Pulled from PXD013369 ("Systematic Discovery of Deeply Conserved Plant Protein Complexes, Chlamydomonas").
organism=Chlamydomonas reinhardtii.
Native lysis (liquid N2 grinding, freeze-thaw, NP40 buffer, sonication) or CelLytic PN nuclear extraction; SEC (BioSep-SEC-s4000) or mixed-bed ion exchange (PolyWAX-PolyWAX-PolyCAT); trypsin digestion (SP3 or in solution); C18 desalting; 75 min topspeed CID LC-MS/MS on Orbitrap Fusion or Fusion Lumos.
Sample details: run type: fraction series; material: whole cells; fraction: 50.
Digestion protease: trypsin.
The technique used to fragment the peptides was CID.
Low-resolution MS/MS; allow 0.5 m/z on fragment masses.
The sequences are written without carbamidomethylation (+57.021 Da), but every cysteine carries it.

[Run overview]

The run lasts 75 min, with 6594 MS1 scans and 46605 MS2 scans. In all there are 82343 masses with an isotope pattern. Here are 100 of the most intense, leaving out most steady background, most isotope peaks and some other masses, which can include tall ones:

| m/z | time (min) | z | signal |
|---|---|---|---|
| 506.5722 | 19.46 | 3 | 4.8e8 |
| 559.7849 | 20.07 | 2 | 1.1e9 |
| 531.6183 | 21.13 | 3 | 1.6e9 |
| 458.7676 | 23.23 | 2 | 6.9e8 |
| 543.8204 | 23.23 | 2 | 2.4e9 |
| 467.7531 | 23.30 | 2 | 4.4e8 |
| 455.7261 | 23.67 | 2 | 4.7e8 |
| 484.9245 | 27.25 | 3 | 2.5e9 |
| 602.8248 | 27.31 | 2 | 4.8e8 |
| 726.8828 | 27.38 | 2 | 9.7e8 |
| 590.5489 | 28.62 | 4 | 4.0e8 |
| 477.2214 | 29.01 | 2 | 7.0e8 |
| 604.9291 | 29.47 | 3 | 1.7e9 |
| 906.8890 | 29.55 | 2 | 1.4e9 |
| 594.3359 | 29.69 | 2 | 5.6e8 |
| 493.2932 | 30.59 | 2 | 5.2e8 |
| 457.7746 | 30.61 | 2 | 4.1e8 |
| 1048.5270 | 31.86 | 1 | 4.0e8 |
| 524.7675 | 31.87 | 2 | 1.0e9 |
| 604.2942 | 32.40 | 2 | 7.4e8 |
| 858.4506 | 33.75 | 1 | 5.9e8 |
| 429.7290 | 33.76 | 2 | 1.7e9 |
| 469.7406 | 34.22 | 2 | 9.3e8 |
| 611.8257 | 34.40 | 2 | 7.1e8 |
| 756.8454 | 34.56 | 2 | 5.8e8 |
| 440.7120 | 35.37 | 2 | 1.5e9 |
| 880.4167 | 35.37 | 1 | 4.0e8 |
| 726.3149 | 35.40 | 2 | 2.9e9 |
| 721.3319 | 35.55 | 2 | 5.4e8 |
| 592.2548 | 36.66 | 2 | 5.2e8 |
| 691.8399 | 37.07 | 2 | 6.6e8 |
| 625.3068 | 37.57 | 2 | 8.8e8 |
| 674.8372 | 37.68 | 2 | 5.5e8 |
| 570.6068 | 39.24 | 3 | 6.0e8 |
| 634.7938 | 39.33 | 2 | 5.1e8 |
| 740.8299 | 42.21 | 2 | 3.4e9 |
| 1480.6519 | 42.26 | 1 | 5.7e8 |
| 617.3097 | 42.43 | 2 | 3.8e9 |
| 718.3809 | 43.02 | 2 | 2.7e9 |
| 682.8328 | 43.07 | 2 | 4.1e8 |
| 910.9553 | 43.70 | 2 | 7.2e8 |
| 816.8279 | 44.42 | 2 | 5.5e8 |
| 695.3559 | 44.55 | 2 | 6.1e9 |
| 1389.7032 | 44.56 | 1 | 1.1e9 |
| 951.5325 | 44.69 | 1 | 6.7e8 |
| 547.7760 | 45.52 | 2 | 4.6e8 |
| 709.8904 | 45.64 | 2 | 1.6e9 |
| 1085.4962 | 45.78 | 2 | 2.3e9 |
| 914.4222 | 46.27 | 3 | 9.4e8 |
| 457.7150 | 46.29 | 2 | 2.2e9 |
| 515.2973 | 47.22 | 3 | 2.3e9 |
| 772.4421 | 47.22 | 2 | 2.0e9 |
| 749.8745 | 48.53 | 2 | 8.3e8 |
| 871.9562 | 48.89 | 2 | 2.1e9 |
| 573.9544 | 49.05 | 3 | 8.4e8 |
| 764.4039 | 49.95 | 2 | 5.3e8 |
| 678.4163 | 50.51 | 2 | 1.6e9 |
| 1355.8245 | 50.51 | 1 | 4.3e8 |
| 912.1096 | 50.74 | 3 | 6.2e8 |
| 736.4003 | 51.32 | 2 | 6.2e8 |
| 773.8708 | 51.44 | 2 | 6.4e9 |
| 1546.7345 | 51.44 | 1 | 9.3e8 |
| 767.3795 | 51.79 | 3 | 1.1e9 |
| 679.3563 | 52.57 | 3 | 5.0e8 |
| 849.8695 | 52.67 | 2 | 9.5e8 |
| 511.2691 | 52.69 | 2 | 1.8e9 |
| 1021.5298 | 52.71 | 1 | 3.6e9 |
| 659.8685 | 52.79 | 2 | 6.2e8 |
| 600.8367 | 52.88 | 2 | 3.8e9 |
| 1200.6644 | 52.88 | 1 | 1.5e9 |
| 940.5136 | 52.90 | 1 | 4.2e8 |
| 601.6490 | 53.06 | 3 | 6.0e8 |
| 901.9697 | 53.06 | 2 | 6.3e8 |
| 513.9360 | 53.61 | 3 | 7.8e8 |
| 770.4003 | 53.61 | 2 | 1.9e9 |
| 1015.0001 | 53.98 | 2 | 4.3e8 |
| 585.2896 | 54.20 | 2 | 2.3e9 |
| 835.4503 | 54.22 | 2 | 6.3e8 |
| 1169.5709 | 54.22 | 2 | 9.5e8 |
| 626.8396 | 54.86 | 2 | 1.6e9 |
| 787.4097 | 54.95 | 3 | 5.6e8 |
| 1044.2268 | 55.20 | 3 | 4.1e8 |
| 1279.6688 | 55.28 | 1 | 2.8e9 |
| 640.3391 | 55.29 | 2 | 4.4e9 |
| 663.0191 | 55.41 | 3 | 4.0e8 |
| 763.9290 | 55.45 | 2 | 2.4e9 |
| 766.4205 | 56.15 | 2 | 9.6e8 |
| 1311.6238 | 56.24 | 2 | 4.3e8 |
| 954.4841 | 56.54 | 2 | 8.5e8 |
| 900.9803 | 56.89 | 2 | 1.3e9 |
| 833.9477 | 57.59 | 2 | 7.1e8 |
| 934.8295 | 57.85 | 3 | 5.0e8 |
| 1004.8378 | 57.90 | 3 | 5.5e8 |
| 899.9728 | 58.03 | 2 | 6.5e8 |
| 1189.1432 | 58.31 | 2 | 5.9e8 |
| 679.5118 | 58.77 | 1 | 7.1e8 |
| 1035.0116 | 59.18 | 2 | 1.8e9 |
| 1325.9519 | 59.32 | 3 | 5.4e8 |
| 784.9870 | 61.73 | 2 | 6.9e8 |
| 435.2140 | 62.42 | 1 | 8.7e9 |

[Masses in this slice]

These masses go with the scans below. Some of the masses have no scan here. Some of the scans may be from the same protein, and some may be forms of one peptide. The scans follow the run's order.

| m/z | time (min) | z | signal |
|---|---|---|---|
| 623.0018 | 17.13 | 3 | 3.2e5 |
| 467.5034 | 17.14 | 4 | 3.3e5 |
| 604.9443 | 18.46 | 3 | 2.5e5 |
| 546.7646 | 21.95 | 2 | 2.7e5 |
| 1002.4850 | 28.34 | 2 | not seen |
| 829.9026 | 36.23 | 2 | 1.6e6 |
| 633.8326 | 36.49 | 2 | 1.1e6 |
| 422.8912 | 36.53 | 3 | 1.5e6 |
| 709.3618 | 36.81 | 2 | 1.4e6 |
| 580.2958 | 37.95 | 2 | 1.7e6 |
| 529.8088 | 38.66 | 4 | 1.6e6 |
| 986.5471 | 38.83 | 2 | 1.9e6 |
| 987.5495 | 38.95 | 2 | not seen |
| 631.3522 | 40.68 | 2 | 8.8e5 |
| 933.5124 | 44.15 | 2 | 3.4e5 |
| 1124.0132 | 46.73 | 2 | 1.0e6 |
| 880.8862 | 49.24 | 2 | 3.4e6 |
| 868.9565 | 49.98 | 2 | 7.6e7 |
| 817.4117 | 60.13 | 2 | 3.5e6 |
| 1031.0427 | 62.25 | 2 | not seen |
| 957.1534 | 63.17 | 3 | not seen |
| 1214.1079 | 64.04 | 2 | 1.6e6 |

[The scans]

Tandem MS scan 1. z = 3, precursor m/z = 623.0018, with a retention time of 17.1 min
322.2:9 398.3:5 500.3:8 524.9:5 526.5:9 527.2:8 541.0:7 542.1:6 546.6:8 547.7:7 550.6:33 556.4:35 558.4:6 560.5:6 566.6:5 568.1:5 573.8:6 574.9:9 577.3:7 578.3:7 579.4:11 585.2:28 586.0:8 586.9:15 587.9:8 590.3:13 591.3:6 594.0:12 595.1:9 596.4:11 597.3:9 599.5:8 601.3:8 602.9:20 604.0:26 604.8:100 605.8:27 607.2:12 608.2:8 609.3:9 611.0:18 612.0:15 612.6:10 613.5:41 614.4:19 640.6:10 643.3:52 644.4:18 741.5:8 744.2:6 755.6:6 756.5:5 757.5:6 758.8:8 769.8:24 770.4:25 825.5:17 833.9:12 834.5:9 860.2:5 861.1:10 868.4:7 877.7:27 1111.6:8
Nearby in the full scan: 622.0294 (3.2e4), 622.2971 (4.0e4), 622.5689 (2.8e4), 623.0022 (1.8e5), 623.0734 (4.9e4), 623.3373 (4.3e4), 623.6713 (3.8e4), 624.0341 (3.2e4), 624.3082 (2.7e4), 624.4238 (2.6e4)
Leading candidate: ISQGAKPGEGGELPGDKVK, almost certain
Source protein: glutamate synthase (NADH) (CHLRE_13g592200v5, A0A2K3D151)
Fragment matches: {"y6++": 322.2, "y10++": 500.3, "y17-H2O+++": 550.6, "b12++": 556.4, "b13-H2O++": 604.0, "y6+": 643.3, "y6+ iso1": 644.4, "y15++": 741.5, "y16++": 769.8, "y17++": 833.9, "b18++": 861.1, "y18++": 877.7, "b12+": 1111.6}

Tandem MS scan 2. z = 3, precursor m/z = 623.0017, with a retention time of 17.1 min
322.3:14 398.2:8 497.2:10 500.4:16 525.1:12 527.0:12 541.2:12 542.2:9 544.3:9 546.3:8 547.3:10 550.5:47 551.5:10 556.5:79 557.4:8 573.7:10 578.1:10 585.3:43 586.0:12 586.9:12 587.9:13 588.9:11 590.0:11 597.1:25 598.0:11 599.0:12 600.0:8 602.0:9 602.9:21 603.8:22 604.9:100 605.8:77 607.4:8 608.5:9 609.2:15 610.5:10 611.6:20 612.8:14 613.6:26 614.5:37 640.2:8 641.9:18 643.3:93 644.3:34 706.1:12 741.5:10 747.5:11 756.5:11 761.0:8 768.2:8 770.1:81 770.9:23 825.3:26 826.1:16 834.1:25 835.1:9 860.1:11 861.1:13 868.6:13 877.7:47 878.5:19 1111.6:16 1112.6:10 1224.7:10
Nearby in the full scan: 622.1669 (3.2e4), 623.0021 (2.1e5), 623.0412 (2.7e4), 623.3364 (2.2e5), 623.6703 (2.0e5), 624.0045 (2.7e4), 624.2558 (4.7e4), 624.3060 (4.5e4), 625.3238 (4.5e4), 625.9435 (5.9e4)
The same precursor as scan 1 and at about the same time. Recurring here: scan 1's b18++, y6+, y6++, y10++, y15++, y16++, y17++ and y18++.
Leading candidate: ISQGAKPGEGGELPGDKVK, almost certain
Source protein: glutamate synthase (NADH) (CHLRE_13g592200v5, A0A2K3D151)
Fragment matches: {"y6++": 322.3, "y10++": 500.4, "y5+": 546.3, "b12-H2O++": 547.3, "b12++ or y17+++": 556.5, "b6+": 585.3, "b13-H2O++": 603.8, "y13++": 641.9, "y6+": 643.3, "y6+ iso1": 644.3, "y14++": 706.1, "y15++": 741.5, "b16++": 747.5, "y7+": 756.5, "y16-H2O++": 761.0, "y16++": 770.1, "y17++": 834.1, "b18++": 861.1, "y18++": 877.7, "b12+": 1111.6, "b12+ iso1": 1112.6, "b13+": 1224.7}

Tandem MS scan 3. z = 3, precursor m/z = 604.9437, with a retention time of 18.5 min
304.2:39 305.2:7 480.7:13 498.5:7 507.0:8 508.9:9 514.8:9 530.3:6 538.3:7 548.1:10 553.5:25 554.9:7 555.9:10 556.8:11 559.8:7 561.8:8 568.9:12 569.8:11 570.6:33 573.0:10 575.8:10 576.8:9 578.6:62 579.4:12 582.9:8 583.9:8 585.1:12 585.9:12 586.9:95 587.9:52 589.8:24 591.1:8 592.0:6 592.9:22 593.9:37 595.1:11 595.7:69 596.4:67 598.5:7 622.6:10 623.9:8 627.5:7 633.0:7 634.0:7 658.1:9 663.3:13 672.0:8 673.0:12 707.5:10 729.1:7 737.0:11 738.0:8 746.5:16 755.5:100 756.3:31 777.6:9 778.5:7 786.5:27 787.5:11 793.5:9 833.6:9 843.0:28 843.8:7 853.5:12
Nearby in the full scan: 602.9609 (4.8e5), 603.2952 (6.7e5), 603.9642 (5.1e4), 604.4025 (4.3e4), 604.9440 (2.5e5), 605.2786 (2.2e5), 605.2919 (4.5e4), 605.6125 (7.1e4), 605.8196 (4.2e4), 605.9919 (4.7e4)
Leading candidate: KLNLGTPECHDEDER, almost certain
Source protein: procollagen-proline 4-dioxygenase (CHLRE_03g160200v5, A8J7D3)
Fragment matches: {"y2+": 304.2, "y7++": 480.7, "y4-H2O+": 530.3, "y4+": 548.1, "b10++": 575.8, "y9++": 593.9, "b6+": 627.5, "y5+": 663.3, "y11++": 673.0, "b13++": 755.5, "y13++": 786.5, "y14++": 843.0, "b8+": 853.5}

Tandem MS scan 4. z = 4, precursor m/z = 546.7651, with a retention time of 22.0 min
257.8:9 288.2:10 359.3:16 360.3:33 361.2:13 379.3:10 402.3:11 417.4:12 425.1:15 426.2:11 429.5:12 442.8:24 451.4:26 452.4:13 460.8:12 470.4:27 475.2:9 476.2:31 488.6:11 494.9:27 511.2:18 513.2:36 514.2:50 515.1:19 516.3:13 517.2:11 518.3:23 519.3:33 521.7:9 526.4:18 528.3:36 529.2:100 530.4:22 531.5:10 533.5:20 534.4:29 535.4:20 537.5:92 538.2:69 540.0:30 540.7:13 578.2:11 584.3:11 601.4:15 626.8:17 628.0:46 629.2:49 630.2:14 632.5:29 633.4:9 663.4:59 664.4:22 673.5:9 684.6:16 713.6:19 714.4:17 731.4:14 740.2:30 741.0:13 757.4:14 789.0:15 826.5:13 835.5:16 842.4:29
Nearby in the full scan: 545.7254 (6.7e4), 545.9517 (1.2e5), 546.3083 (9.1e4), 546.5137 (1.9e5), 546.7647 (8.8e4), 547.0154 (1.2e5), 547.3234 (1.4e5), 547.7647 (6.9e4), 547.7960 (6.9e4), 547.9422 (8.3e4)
Leading candidate: KCHTNTCPVGVATQDPELR as its M+1 isotope, almost certain
Source protein: glutamate synthase (NADH) (CHLRE_13g592200v5, A0A2K3D151)
Fragment matches: {"y2+": 288.2, "y3+": 417.4, "b13+++": 476.2, "y4+": 514.2, "y4+ iso1": 515.1, "b14+++": 519.3, "b10++": 578.2, "b11++": 628.0, "y5+": 629.2, "y5+ iso1": 630.2, "b12++": 663.4, "y6+": 757.4, "b15++": 835.5}

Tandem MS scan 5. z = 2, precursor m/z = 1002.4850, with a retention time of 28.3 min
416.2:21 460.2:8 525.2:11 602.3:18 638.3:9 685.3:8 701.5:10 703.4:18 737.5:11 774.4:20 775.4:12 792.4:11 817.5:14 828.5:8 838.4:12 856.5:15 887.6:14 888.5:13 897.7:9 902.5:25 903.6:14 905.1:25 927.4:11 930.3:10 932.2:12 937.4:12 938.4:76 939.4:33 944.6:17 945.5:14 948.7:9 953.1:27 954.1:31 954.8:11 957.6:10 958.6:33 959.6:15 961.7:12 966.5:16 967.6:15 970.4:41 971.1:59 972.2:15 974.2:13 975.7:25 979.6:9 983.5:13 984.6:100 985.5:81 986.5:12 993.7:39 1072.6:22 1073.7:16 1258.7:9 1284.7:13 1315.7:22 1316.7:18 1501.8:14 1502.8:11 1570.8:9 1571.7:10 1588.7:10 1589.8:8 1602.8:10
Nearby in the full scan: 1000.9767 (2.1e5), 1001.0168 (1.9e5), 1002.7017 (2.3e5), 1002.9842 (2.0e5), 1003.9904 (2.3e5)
Leading candidate: QTTATGEGGEGLQATSVGPSR, almost certain
Source protein: Uncharacterized protein (CHLRE_17g699050v5, A0A2K3CNU2)
Fragment matches: {"y4+": 416.2, "y6+": 602.3, "y7+": 703.4, "y8+": 774.4, "y9+": 902.5, "y9+ iso1": 903.6, "y20++": 938.4, "p-H2O++": 993.7, "y11+": 1072.6, "y11+ iso1": 1073.7, "y13+": 1258.7, "b14-NH3+": 1284.7, "y14+": 1315.7, "y14+ iso1": 1316.7, "y16+": 1501.8, "y16+ iso1": 1502.8, "b17-H2O+": 1570.8, "b17-NH3+": 1571.7, "b17+": 1588.7, "b17+ iso1": 1589.8, "y17+": 1602.8}

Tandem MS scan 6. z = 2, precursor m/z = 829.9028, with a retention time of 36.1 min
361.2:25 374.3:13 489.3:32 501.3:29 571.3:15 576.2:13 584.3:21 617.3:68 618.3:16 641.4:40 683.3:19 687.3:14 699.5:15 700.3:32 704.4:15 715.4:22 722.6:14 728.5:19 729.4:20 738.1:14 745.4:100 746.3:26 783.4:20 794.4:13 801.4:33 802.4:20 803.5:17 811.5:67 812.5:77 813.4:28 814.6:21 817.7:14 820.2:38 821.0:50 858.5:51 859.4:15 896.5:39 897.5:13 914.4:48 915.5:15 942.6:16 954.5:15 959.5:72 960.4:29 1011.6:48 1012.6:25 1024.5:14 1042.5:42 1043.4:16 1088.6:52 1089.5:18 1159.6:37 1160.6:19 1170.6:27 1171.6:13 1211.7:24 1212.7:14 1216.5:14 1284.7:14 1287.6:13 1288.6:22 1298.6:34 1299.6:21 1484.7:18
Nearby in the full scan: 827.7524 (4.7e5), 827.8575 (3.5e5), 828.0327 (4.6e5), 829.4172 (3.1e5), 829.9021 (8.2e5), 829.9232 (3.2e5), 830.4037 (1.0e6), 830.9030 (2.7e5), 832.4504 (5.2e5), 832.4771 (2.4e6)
Leading candidate: ALADEAETLQQQGER, almost certain
Source protein: Uncharacterized protein (CHLRE_07g330550v5, A0A2K3DJX3)
Fragment matches: {"y3+": 361.2, "y4+": 489.3, "b6+": 571.3, "y5+": 617.3, "y5+ iso1": 618.3, "b7+": 700.3, "y13++": 738.1, "y6+": 745.4, "y6+ iso1": 746.3, "b8-H2O+": 783.4, "y14++": 794.4, "b8+": 801.4, "b8+ iso1": 802.4, "p-H2O++": 821.0, "y7+": 858.5, "y7+ iso1": 859.4, "b9-H2O+": 896.5, "b9-H2O+ iso1": 897.5, "b9+": 914.4, "b9+ iso1": 915.5, "y8+": 959.5, "y8+ iso1": 960.4, "b10-H2O+": 1024.5, "b10+": 1042.5, "b10+ iso1": 1043.4, "y9+": 1088.6, "y9+ iso1": 1089.5, "y10+": 1159.6, "y10+ iso1": 1160.6, "b11+": 1170.6, "b11+ iso1": 1171.6, "y11+": 1288.6, "b12+": 1298.6, "b12+ iso1": 1299.6, "b14+": 1484.7}

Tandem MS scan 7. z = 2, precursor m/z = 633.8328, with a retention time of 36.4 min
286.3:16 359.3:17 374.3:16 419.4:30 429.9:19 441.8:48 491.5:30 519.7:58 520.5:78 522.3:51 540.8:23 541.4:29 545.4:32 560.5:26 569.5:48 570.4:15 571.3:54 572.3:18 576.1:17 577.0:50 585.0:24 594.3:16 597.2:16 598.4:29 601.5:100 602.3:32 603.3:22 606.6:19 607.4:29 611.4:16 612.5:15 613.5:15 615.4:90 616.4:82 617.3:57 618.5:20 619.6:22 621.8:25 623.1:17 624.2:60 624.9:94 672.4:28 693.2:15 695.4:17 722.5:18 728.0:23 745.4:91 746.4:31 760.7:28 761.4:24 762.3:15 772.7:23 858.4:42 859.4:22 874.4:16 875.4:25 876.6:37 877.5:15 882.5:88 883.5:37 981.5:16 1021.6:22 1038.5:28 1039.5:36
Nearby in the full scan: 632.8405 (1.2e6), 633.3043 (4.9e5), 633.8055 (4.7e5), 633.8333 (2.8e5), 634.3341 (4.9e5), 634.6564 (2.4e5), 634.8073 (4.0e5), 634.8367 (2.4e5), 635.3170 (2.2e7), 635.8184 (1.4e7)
Leading candidate: GEVVHLSWSPR, almost certain
Source protein: procollagen-proline 4-dioxygenase (CHLRE_03g160200v5, A8J7D3)
Fragment matches: {"b3+": 286.3, "y3+": 359.3, "y7++": 441.8, "y8++": 491.5, "b5+": 522.3, "y4+": 545.4, "p-H2O++": 624.9, "b7+": 722.5, "y6+": 745.4, "y6+ iso1": 746.4, "y7+": 882.5, "y7+ iso1": 883.5, "y8+": 981.5}

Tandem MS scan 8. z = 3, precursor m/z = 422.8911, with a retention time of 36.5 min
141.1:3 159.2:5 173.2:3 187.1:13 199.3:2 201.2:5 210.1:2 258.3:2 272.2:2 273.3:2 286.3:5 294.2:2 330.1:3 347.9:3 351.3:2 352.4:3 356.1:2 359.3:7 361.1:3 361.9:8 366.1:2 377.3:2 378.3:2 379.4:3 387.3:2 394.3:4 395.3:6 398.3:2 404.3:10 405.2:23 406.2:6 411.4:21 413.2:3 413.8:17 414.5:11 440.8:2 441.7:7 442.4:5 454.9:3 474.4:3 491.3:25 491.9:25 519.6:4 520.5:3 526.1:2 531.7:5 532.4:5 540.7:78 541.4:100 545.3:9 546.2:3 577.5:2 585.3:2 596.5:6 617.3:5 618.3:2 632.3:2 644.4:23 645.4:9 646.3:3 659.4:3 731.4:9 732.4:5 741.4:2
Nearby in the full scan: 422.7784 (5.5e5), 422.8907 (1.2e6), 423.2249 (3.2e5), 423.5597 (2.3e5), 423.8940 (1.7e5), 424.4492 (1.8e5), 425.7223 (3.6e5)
Same neutral mass as scan 7, in a different charge state and at about the same time. Recurring here: that scan's b3+, y3+, y4+ and y8++.
Leading candidate: GEVVHLSWSPR, almost certain
Source protein: procollagen-proline 4-dioxygenase (CHLRE_03g160200v5, A8J7D3)
Fragment matches: {"b2+": 187.1, "y2+": 272.2, "b3+": 286.3, "y3+": 359.3, "y10+++": 404.3, "y8++": 491.3, "y9++": 540.7, "y4+": 545.3, "y4+ iso1": 546.2, "y5+": 632.3}

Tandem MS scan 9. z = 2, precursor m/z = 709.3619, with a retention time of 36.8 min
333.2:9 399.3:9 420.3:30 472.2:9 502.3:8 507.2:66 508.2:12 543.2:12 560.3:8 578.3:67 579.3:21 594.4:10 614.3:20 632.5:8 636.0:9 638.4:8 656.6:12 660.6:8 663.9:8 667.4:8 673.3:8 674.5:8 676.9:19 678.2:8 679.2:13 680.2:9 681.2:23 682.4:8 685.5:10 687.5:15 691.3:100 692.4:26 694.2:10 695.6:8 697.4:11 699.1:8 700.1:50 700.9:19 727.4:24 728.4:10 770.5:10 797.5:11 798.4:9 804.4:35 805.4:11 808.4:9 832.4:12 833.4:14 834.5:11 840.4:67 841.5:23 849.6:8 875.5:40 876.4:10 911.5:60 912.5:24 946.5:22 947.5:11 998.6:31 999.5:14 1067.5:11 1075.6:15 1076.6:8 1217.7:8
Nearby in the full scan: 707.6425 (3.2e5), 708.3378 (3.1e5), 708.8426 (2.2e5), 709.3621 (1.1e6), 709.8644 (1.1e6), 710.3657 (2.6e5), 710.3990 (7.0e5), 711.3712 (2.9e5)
Leading candidate: AEAAEAALLASSDAK, almost certain
Source protein: glutamate synthase (NADH) (CHLRE_13g592200v5, A0A2K3D151)
Fragment matches: {"y3+": 333.2, "y4+": 420.3, "b5+": 472.2, "y5+": 507.2, "y5+ iso1": 508.2, "b6+": 543.2, "y6-H2O+": 560.3, "y6+": 578.3, "y6+ iso1": 579.3, "b7+": 614.3, "y7-H2O+": 673.3, "y7+": 691.3, "y7+ iso1": 692.4, "p-H2O++": 700.1, "b8+": 727.4, "b8+ iso1": 728.4, "y8+": 804.4, "y8+ iso1": 805.4, "b9+": 840.4, "b9+ iso1": 841.5, "y9+": 875.5, "y9+ iso1": 876.4, "b10+": 911.5, "b10+ iso1": 912.5, "y10+": 946.5, "y10+ iso1": 947.5, "b11+": 998.6, "b11+ iso1": 999.5, "b12-H2O+": 1067.5, "y11+": 1075.6, "y11+ iso1": 1076.6, "y13+": 1217.7}

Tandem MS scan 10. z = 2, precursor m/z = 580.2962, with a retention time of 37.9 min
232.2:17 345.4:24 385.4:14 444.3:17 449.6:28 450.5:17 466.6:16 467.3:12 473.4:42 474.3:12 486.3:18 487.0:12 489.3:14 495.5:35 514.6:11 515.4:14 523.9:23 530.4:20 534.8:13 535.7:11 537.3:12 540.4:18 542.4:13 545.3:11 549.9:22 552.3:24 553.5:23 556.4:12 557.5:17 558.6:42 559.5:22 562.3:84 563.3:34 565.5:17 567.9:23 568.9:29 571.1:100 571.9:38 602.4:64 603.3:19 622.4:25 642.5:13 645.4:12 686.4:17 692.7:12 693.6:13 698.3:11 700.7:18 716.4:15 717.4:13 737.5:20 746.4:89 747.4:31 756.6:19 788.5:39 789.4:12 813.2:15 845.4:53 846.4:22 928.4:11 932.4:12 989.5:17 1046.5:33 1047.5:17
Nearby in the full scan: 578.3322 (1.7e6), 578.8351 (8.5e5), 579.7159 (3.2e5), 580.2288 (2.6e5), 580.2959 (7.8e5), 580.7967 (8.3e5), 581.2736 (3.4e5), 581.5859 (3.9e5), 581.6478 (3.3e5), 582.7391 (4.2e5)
Leading candidate: IGGSGWEQLGR, almost certain
Source protein: glutamate synthase (NADH) (CHLRE_13g592200v5, A0A2K3D151)
Fragment matches: {"y2+": 232.2, "y3+": 345.4, "y4+": 473.4, "y4+ iso1": 474.3, "y9++": 495.5, "y10++": 523.9, "b6-H2O+": 540.4, "b6+": 558.6, "p-H2O++": 571.1, "y5+": 602.4, "y5+ iso1": 603.3, "y6+": 788.5, "y6+ iso1": 789.4, "y7+": 845.4, "y7+ iso1": 846.4, "b9+": 928.4, "y8+": 932.4, "y9+": 989.5, "y10+": 1046.5, "y10+ iso1": 1047.5}

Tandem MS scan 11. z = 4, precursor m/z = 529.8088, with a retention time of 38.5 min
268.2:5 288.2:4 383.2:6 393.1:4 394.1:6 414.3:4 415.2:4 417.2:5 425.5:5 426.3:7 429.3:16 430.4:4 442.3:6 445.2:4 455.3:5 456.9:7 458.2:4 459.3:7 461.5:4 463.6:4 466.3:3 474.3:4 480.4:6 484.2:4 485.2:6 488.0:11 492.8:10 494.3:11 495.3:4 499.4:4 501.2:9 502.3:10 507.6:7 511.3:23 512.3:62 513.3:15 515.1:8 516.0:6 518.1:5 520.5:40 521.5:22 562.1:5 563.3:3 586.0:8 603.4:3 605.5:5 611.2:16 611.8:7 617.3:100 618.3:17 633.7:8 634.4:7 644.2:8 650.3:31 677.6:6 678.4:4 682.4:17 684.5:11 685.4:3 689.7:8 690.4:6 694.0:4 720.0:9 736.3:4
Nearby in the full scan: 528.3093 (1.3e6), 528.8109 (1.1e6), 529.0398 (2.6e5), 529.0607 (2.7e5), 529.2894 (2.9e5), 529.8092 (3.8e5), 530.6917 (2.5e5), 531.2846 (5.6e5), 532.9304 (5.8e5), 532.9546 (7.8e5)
Leading candidate: APVPSLLATGAVHHHLVQLR, almost certain
Source protein: glutamate synthase (NADH) (CHLRE_13g592200v5, A0A2K3D151)
Fragment matches: {"b3+": 268.2, "y2+": 288.2, "y4+": 515.1, "y8++": 520.5, "y17+++": 617.3, "y18+++": 650.3, "b7+": 678.4, "y12++": 684.5, "y13++": 720.0}

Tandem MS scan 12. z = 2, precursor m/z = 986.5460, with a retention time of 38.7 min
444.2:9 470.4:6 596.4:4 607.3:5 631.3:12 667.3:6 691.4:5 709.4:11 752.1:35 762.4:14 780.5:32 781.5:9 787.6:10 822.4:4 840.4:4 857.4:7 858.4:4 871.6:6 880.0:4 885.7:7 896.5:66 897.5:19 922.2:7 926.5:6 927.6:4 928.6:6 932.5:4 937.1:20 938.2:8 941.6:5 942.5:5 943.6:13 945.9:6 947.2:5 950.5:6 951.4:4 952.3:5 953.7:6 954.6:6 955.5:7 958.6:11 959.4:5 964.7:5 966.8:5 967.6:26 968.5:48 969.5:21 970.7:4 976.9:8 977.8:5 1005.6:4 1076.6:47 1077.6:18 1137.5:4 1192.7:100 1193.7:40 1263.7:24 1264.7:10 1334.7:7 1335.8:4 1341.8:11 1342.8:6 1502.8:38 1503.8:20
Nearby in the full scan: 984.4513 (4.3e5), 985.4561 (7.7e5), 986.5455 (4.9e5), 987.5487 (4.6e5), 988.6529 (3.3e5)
Leading candidate: TALLAPAAAPGAAPPAPGSTAAK, highly likely
Source protein: Probable M18 family aminopeptidase 2 (CHLRE_10g435300v5, A0A2K3DA52)
Fragment matches: {"b5+": 470.4, "y7+": 631.3, "b8-H2O+": 691.4, "b8+": 709.4, "y18++": 752.1, "b9-H2O+": 762.4, "b9+": 780.5, "b9+ iso1": 781.5, "y19++": 787.6, "y10+": 896.5, "y10+ iso1": 897.5, "y11-NH3+": 950.5, "y11-NH3+ iso1": 951.4, "y11+": 967.6, "b12+": 1005.6, "b13+": 1076.6, "b13+ iso1": 1077.6, "y14+": 1192.7, "y14+ iso1": 1193.7, "y15+": 1263.7, "y15+ iso1": 1264.7, "y16+": 1334.7, "y16+ iso1": 1335.8, "b16+": 1341.8, "b16+ iso1": 1342.8, "y18+": 1502.8, "y18+ iso1": 1503.8}

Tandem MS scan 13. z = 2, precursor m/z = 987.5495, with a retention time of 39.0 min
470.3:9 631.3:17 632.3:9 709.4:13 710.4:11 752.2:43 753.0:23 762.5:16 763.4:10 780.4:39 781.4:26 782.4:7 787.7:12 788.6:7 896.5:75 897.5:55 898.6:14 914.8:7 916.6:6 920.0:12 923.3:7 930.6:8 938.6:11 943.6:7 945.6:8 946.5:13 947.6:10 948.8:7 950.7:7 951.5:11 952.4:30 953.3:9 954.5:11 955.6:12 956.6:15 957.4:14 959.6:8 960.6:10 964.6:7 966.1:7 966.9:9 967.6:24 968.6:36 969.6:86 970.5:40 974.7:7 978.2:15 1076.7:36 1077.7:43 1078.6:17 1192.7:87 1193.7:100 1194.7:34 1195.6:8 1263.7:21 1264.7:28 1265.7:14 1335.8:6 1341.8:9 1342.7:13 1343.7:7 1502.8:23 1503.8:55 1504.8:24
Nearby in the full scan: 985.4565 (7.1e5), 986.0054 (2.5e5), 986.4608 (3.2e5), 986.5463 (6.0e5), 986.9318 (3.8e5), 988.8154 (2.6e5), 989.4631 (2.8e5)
Leading candidate: TALLAPAAAPGAAPPAPGSTAAK as its M+2 isotope, highly likely
Source protein: Probable M18 family aminopeptidase 2 (CHLRE_10g435300v5, A0A2K3DA52)
Fragment matches: {"b5+": 470.3, "y7+": 631.3, "y7+ iso1": 632.3, "b8+": 709.4, "y18++": 752.2, "b9-H2O+": 762.5, "b9-H2O+ iso1": 763.4, "b9+": 780.4, "y19++": 787.7, "y10+": 896.5, "y10+ iso1": 897.5, "b11-H2O+": 916.6, "y11+": 967.6, "b13+": 1076.7, "y14+": 1192.7, "y15+": 1263.7, "b16+": 1341.8, "y18+": 1502.8}

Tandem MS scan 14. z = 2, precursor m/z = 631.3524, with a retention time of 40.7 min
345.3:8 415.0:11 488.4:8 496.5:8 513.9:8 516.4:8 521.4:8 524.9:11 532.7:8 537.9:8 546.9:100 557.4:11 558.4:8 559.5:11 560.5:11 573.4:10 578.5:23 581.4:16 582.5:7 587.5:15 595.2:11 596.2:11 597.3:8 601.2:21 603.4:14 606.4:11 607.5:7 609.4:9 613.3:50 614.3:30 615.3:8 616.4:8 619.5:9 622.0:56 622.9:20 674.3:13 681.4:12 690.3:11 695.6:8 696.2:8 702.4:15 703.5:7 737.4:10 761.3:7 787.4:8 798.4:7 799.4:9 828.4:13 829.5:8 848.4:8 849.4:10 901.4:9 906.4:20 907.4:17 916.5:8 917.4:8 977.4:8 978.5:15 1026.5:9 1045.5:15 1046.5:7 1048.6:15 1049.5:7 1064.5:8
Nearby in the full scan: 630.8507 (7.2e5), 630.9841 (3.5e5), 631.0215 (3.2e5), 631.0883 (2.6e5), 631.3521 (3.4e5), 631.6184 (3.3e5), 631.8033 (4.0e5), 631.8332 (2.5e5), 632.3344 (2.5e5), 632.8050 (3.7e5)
Leading candidate: LVAAGFTPISER as its M+1 isotope, almost certain
Source protein: Probable M18 family aminopeptidase 2 (CHLRE_10g435300v5, A0A2K3DA52)
Fragment matches: {"y10++": 524.9, "b6+": 559.5, "y5+": 601.2, "p-H2O++": 622.0, "y6+": 702.4, "y6+ iso1": 703.5, "y7+": 849.4, "y8+": 906.4, "y9+": 977.4, "y10+": 1048.6, "y10+ iso1": 1049.5}

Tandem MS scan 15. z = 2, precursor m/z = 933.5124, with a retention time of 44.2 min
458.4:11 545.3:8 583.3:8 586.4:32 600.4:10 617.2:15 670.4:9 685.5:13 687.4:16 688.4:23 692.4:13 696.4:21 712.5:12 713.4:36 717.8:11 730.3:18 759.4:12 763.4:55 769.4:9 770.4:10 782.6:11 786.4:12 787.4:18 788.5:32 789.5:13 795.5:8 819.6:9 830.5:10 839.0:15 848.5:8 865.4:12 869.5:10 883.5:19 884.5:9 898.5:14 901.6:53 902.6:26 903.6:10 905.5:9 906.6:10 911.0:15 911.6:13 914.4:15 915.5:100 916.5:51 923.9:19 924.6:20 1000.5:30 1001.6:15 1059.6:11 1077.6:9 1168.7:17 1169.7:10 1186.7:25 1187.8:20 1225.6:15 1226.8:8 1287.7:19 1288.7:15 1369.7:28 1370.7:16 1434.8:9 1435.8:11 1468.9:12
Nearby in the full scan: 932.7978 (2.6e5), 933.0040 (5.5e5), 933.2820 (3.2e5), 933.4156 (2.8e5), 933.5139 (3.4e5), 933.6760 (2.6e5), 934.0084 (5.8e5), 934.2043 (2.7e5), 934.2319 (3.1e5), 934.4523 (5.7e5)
Leading candidate: QVAVVGSGPAGLAAADQLNK, almost certain
Source protein: glutamate synthase (NADH) (CHLRE_13g592200v5, A0A2K3D151)
Fragment matches: {"y5-NH3+": 600.4, "y5+": 617.2, "a8+ or y6-H2O+": 670.4, "y15++": 685.5, "y6+": 688.4, "y7+": 759.4, "b9+": 795.5, "y8+": 830.5, "b10-H2O+": 848.5, "y19++": 869.5, "b11-H2O+": 905.5, "b11-NH3+": 906.6, "p-H2O++": 924.6, "y10+": 1000.5, "y10+ iso1": 1001.6, "y12+": 1168.7, "y12+ iso1": 1169.7, "y13+": 1225.6, "y13+ iso1": 1226.8, "y15+": 1369.7, "y15+ iso1": 1370.7, "y16+": 1468.9}

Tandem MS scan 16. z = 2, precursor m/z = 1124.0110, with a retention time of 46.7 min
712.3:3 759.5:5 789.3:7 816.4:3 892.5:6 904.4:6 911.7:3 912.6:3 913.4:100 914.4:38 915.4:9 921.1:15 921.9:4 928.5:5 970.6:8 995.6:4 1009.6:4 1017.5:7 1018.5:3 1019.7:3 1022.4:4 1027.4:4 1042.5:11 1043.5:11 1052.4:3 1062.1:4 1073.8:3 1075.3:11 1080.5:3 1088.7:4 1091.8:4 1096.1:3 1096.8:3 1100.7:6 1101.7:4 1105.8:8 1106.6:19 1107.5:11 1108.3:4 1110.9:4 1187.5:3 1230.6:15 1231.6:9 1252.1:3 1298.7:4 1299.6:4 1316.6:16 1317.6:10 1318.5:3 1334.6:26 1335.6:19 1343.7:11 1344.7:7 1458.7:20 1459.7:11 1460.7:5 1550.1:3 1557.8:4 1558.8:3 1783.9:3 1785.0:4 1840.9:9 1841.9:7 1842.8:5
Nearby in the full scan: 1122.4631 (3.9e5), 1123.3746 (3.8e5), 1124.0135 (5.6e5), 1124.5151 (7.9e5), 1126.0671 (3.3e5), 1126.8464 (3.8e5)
Leading candidate: CFVGPEVDLTSEPGPQQCAR, almost certain
Source protein: glutamate synthase (NADH) (CHLRE_13g592200v5, A0A2K3D151)
Fragment matches: {"y6+": 759.5, "b7+": 789.3, "y7+": 816.4, "y16++": 892.5, "b8+": 904.4, "y8+": 913.4, "y8+ iso1": 914.4, "y17++": 921.1, "y18++": 970.6, "b9+": 1017.5, "b9+ iso1": 1018.5, "y9+": 1042.5, "y11+": 1230.6, "y11+ iso1": 1231.6, "b12-H2O+": 1316.6, "b12-H2O+ iso1": 1317.6, "b12+": 1334.6, "b12+ iso1": 1335.6, "y12+": 1343.7, "y12+ iso1": 1344.7, "y13+": 1458.7, "y13+ iso1": 1459.7, "y16+": 1783.9, "y16+ iso1": 1785.0, "y17+": 1840.9, "b17+": 1841.9, "b17+ iso1": 1842.8}

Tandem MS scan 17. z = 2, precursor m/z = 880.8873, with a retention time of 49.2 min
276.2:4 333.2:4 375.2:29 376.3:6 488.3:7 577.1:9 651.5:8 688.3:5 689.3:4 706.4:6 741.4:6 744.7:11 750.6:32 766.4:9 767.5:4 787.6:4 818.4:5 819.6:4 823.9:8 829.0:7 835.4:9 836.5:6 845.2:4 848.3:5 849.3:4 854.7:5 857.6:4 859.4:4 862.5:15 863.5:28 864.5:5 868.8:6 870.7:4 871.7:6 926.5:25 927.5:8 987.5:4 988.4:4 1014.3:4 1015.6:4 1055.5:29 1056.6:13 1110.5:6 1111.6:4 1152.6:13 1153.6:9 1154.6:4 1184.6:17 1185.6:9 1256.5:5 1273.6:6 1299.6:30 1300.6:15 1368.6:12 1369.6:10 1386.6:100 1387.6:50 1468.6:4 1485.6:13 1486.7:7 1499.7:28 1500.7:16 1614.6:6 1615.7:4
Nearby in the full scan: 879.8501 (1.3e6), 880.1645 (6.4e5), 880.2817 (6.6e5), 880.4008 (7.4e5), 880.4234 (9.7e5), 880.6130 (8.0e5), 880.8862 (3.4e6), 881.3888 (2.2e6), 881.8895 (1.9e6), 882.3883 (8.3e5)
Leading candidate: NFLSDEECDYIVEK, almost certain
Source protein: procollagen-proline 4-dioxygenase (CHLRE_03g160200v5, A8J7D3)
Fragment matches: {"y2+": 276.2, "y3+ or b3+": 375.2, "y4+": 488.3, "y5+": 651.5, "b6-H2O+": 688.3, "b6+": 706.4, "y12-H2O++": 741.4, "y12++": 750.6, "y6+": 766.4, "y6+ iso1": 767.5, "b7-NH3+": 818.4, "y13++": 823.9, "b7+": 835.4, "b7+ iso1": 836.5, "y7+": 926.5, "y7+ iso1": 927.5, "y8+": 1055.5, "y8+ iso1": 1056.6, "b9+": 1110.5, "b9+ iso1": 1111.6, "y9+": 1184.6, "y9+ iso1": 1185.6, "b10-NH3+": 1256.5, "b10+": 1273.6, "y10+": 1299.6, "y10+ iso1": 1300.6, "b11-H2O+ or y11-H2O+": 1368.6, "y11+": 1386.6, "y11+ iso1": 1387.6, "b12-NH3+": 1468.6, "b12+": 1485.6, "b12+ iso1": 1486.7, "y12+": 1499.7, "y12+ iso1": 1500.7, "b13+": 1614.6, "b13+ iso1": 1615.7}

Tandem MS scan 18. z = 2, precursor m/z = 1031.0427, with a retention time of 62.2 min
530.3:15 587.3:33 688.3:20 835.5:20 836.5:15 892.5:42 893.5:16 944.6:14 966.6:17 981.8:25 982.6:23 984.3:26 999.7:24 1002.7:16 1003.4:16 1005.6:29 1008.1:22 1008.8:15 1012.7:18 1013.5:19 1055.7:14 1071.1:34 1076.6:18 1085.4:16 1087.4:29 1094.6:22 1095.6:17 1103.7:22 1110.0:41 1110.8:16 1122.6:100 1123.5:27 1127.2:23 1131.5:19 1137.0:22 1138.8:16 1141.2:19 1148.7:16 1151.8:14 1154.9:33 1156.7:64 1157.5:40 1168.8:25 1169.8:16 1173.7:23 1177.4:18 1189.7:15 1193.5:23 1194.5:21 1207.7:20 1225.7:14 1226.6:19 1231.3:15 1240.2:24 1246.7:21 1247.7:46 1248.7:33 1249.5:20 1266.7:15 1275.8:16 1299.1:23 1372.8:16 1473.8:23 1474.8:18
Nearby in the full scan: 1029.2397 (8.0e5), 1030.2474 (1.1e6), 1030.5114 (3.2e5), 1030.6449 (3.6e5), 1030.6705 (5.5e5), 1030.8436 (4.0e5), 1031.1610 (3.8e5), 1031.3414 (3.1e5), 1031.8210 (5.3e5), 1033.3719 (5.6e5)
Leading candidate: VLEADIVLLAMGFTGPEER as its M+1 isotope, more likely than not
Source protein: glutamate synthase (NADH) (CHLRE_13g592200v5, A0A2K3D151), if the peptide is right
Fragment matches: {"y4+": 530.3, "y5+": 587.3, "y6+": 688.3, "y7+": 835.5, "y8+": 892.5, "y8+ iso1": 893.5, "b9+": 966.6, "y10+": 1094.6, "y10+ iso1": 1095.6, "b11+": 1168.8, "b11+ iso1": 1169.8, "y11+": 1207.7, "b12+": 1225.7, "b13+": 1372.8, "b14+": 1473.8, "b14+ iso1": 1474.8}

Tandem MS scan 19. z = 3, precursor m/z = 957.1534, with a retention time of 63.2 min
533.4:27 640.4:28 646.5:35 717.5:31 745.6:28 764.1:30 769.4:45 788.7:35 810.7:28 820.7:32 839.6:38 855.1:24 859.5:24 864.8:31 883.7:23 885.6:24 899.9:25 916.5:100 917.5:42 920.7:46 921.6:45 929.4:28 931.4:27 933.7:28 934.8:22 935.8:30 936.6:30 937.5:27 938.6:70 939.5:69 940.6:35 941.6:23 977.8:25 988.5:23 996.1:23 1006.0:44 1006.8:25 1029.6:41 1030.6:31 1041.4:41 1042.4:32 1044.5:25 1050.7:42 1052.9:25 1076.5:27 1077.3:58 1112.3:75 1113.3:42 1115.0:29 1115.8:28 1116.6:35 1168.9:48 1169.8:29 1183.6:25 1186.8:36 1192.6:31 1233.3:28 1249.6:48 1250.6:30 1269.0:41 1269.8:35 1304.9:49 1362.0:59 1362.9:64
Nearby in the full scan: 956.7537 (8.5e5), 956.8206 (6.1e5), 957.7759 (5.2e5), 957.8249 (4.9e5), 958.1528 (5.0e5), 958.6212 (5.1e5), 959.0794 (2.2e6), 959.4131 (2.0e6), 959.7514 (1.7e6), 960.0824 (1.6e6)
Leading candidate: AAGAGAGGQGQGAPWFAALLQEAAALEAASR as its M+1 isotope, more likely than not; alternatively AAGAGAGGQGQ[Deamidated]GAPWFAALLQEAAALEAASR, less likely
A deamidated peptide is hard to tell from a heavier isotope of the unmodified one.
Source protein: Uncharacterized protein (CHLRE_07g330550v5, A0A2K3DJX3)
Fragment matches for the leading candidate: {"y5+": 533.4, "y6+": 646.5, "y7+": 717.5, "b18++": 764.1, "y8+": 788.7, "b19++": 820.7, "y9+": 859.5, "y10+": 988.5, "b22++": 1006.0, "b23++": 1041.4, "b24++": 1076.5, "b25++": 1112.3, "y22++": 1115.0, "y11+": 1116.6, "b26++": 1168.9, "b27++": 1233.3, "b28++": 1269.0}

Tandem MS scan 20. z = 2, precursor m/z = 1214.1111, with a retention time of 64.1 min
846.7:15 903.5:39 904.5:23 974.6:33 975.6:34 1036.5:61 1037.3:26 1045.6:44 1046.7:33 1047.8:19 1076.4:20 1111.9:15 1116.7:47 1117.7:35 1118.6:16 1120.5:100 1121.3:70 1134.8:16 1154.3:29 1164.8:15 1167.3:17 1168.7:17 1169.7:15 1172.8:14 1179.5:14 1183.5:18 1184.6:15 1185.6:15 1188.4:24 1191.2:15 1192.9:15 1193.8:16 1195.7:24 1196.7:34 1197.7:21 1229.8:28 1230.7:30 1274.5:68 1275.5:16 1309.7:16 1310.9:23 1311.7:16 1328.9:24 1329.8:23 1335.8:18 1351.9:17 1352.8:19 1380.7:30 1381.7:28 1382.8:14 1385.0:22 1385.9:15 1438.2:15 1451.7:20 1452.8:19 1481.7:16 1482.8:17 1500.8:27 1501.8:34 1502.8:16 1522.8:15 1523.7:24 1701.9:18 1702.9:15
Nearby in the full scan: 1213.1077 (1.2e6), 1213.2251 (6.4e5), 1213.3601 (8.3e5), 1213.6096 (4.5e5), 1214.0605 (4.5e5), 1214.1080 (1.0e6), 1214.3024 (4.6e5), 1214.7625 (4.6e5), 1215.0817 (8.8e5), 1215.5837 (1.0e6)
Leading candidate: ADPAPLCSLGDVLAAAGEAAEALSR as its M+2 isotope, highly likely
Source protein: Uncharacterized protein (CHLRE_07g330550v5, A0A2K3DJX3)
Fragment matches: {"y8+": 846.7, "y9+": 903.5, "y9+ iso1": 904.5, "y10+": 974.6, "y21++": 1036.5, "y11+": 1045.6, "y11+ iso1": 1046.7, "y12+": 1116.7, "y12+ iso1": 1117.7, "y23++": 1120.5, "a12+ or y24-H2O++": 1168.7, "b12+": 1196.7, "b12+ iso1": 1197.7, "y13+": 1229.8, "b13+": 1309.7, "y14-H2O+": 1310.9, "y14+": 1328.9, "y14+ iso1": 1329.8, "a14+": 1352.8, "b14+": 1380.7, "b14+ iso1": 1381.7, "y16+": 1500.8, "b16+": 1522.8}

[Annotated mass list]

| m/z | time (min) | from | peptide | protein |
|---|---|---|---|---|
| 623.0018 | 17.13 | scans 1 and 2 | ISQGAKPGEGGELPGDKVK | glutamate synthase (NADH) (A0A2K3D151) |
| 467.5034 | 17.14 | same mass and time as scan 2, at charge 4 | ISQGAKPGEGGELPGDKVK | glutamate synthase (NADH) (A0A2K3D151) |
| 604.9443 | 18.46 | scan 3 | KLNLGTPECHDEDER | procollagen-proline 4-dioxygenase (A8J7D3) |
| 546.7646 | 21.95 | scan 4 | KCHTNTCPVGVATQDPELR as its M+1 isotope | glutamate synthase (NADH) (A0A2K3D151) |
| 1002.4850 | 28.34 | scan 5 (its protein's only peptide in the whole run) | QTTATGEGGEGLQATSVGPSR | Uncharacterized protein (A0A2K3CNU2) (rests on one peptide) |
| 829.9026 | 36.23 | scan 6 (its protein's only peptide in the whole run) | ALADEAETLQQQGER | Uncharacterized protein (A0A2K3DJX3) (rests on one peptide) |
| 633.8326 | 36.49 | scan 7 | GEVVHLSWSPR | procollagen-proline 4-dioxygenase (A8J7D3) |
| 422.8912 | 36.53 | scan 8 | GEVVHLSWSPR | procollagen-proline 4-dioxygenase (A8J7D3) |
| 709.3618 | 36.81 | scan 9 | AEAAEAALLASSDAK | glutamate synthase (NADH) (A0A2K3D151) |
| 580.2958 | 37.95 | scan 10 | IGGSGWEQLGR | glutamate synthase (NADH) (A0A2K3D151) |
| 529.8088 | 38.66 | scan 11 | APVPSLLATGAVHHHLVQLR | glutamate synthase (NADH) (A0A2K3D151) |
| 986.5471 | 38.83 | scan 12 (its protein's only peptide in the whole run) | TALLAPAAAPGAAPPAPGSTAAK | Probable M18 family aminopeptidase 2 (A0A2K3DA52) (rests on one peptide) |
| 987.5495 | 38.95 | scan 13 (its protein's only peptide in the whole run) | TALLAPAAAPGAAPPAPGSTAAK as its M+2 isotope | Probable M18 family aminopeptidase 2 (A0A2K3DA52) (rests on one peptide) |
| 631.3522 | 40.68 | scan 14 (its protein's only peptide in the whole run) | LVAAGFTPISER as its M+1 isotope | Probable M18 family aminopeptidase 2 (A0A2K3DA52) (rests on one peptide) |
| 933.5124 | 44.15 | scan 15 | QVAVVGSGPAGLAAADQLNK | glutamate synthase (NADH) (A0A2K3D151) |
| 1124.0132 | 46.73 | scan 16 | CFVGPEVDLTSEPGPQQCAR | glutamate synthase (NADH) (A0A2K3D151) |
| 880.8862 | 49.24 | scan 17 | NFLSDEECDYIVEK | procollagen-proline 4-dioxygenase (A8J7D3) |
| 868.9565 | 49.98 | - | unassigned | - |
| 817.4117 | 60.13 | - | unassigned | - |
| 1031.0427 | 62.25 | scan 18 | VLEADIVLLAMGFTGPEER as its M+1 isotope (uncertain) | glutamate synthase (NADH) (A0A2K3D151), if the peptide is right |
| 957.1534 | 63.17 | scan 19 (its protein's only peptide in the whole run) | AAGAGAGGQGQGAPWFAALLQEAAALEAASR as its M+1 isotope (uncertain) | Uncharacterized protein (A0A2K3DJX3) (rests on one peptide) |
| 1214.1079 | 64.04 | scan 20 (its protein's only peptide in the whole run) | ADPAPLCSLGDVLAAAGEAAEALSR as its M+2 isotope | Uncharacterized protein (A0A2K3DJX3) (rests on one peptide) |

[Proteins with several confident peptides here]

- Scans 1, 2, 4, 9, 10, 11, 15 and 16: 7 peptides of glutamate synthase (NADH) (CHLRE_13g592200v5, A0A2K3D151). These scans cover residues 644-663, 741-760, 872-882, 1072-1090, 1247-1265, 1627-1641 and 1869-1888 of its 2251 residues. Scan 18 may belong here too.
- Scans 3, 7, 8 and 17: 3 peptides of procollagen-proline 4-dioxygenase (CHLRE_03g160200v5, A8J7D3). These scans cover residues 40-50, 56-69 and 254-268 of its 297 residues.
- Scans 6, 19 and 20: 3 peptides of Uncharacterized protein (CHLRE_07g330550v5, A0A2K3DJX3). These scans cover residues 23-37, 421-445 and 633-663 of its 668 residues.
- Scans 12, 13 and 14: 2 peptides of Probable M18 family aminopeptidase 2 (CHLRE_10g435300v5, A0A2K3DA52). These scans cover residues 62-73 and 233-255 of its 537 residues.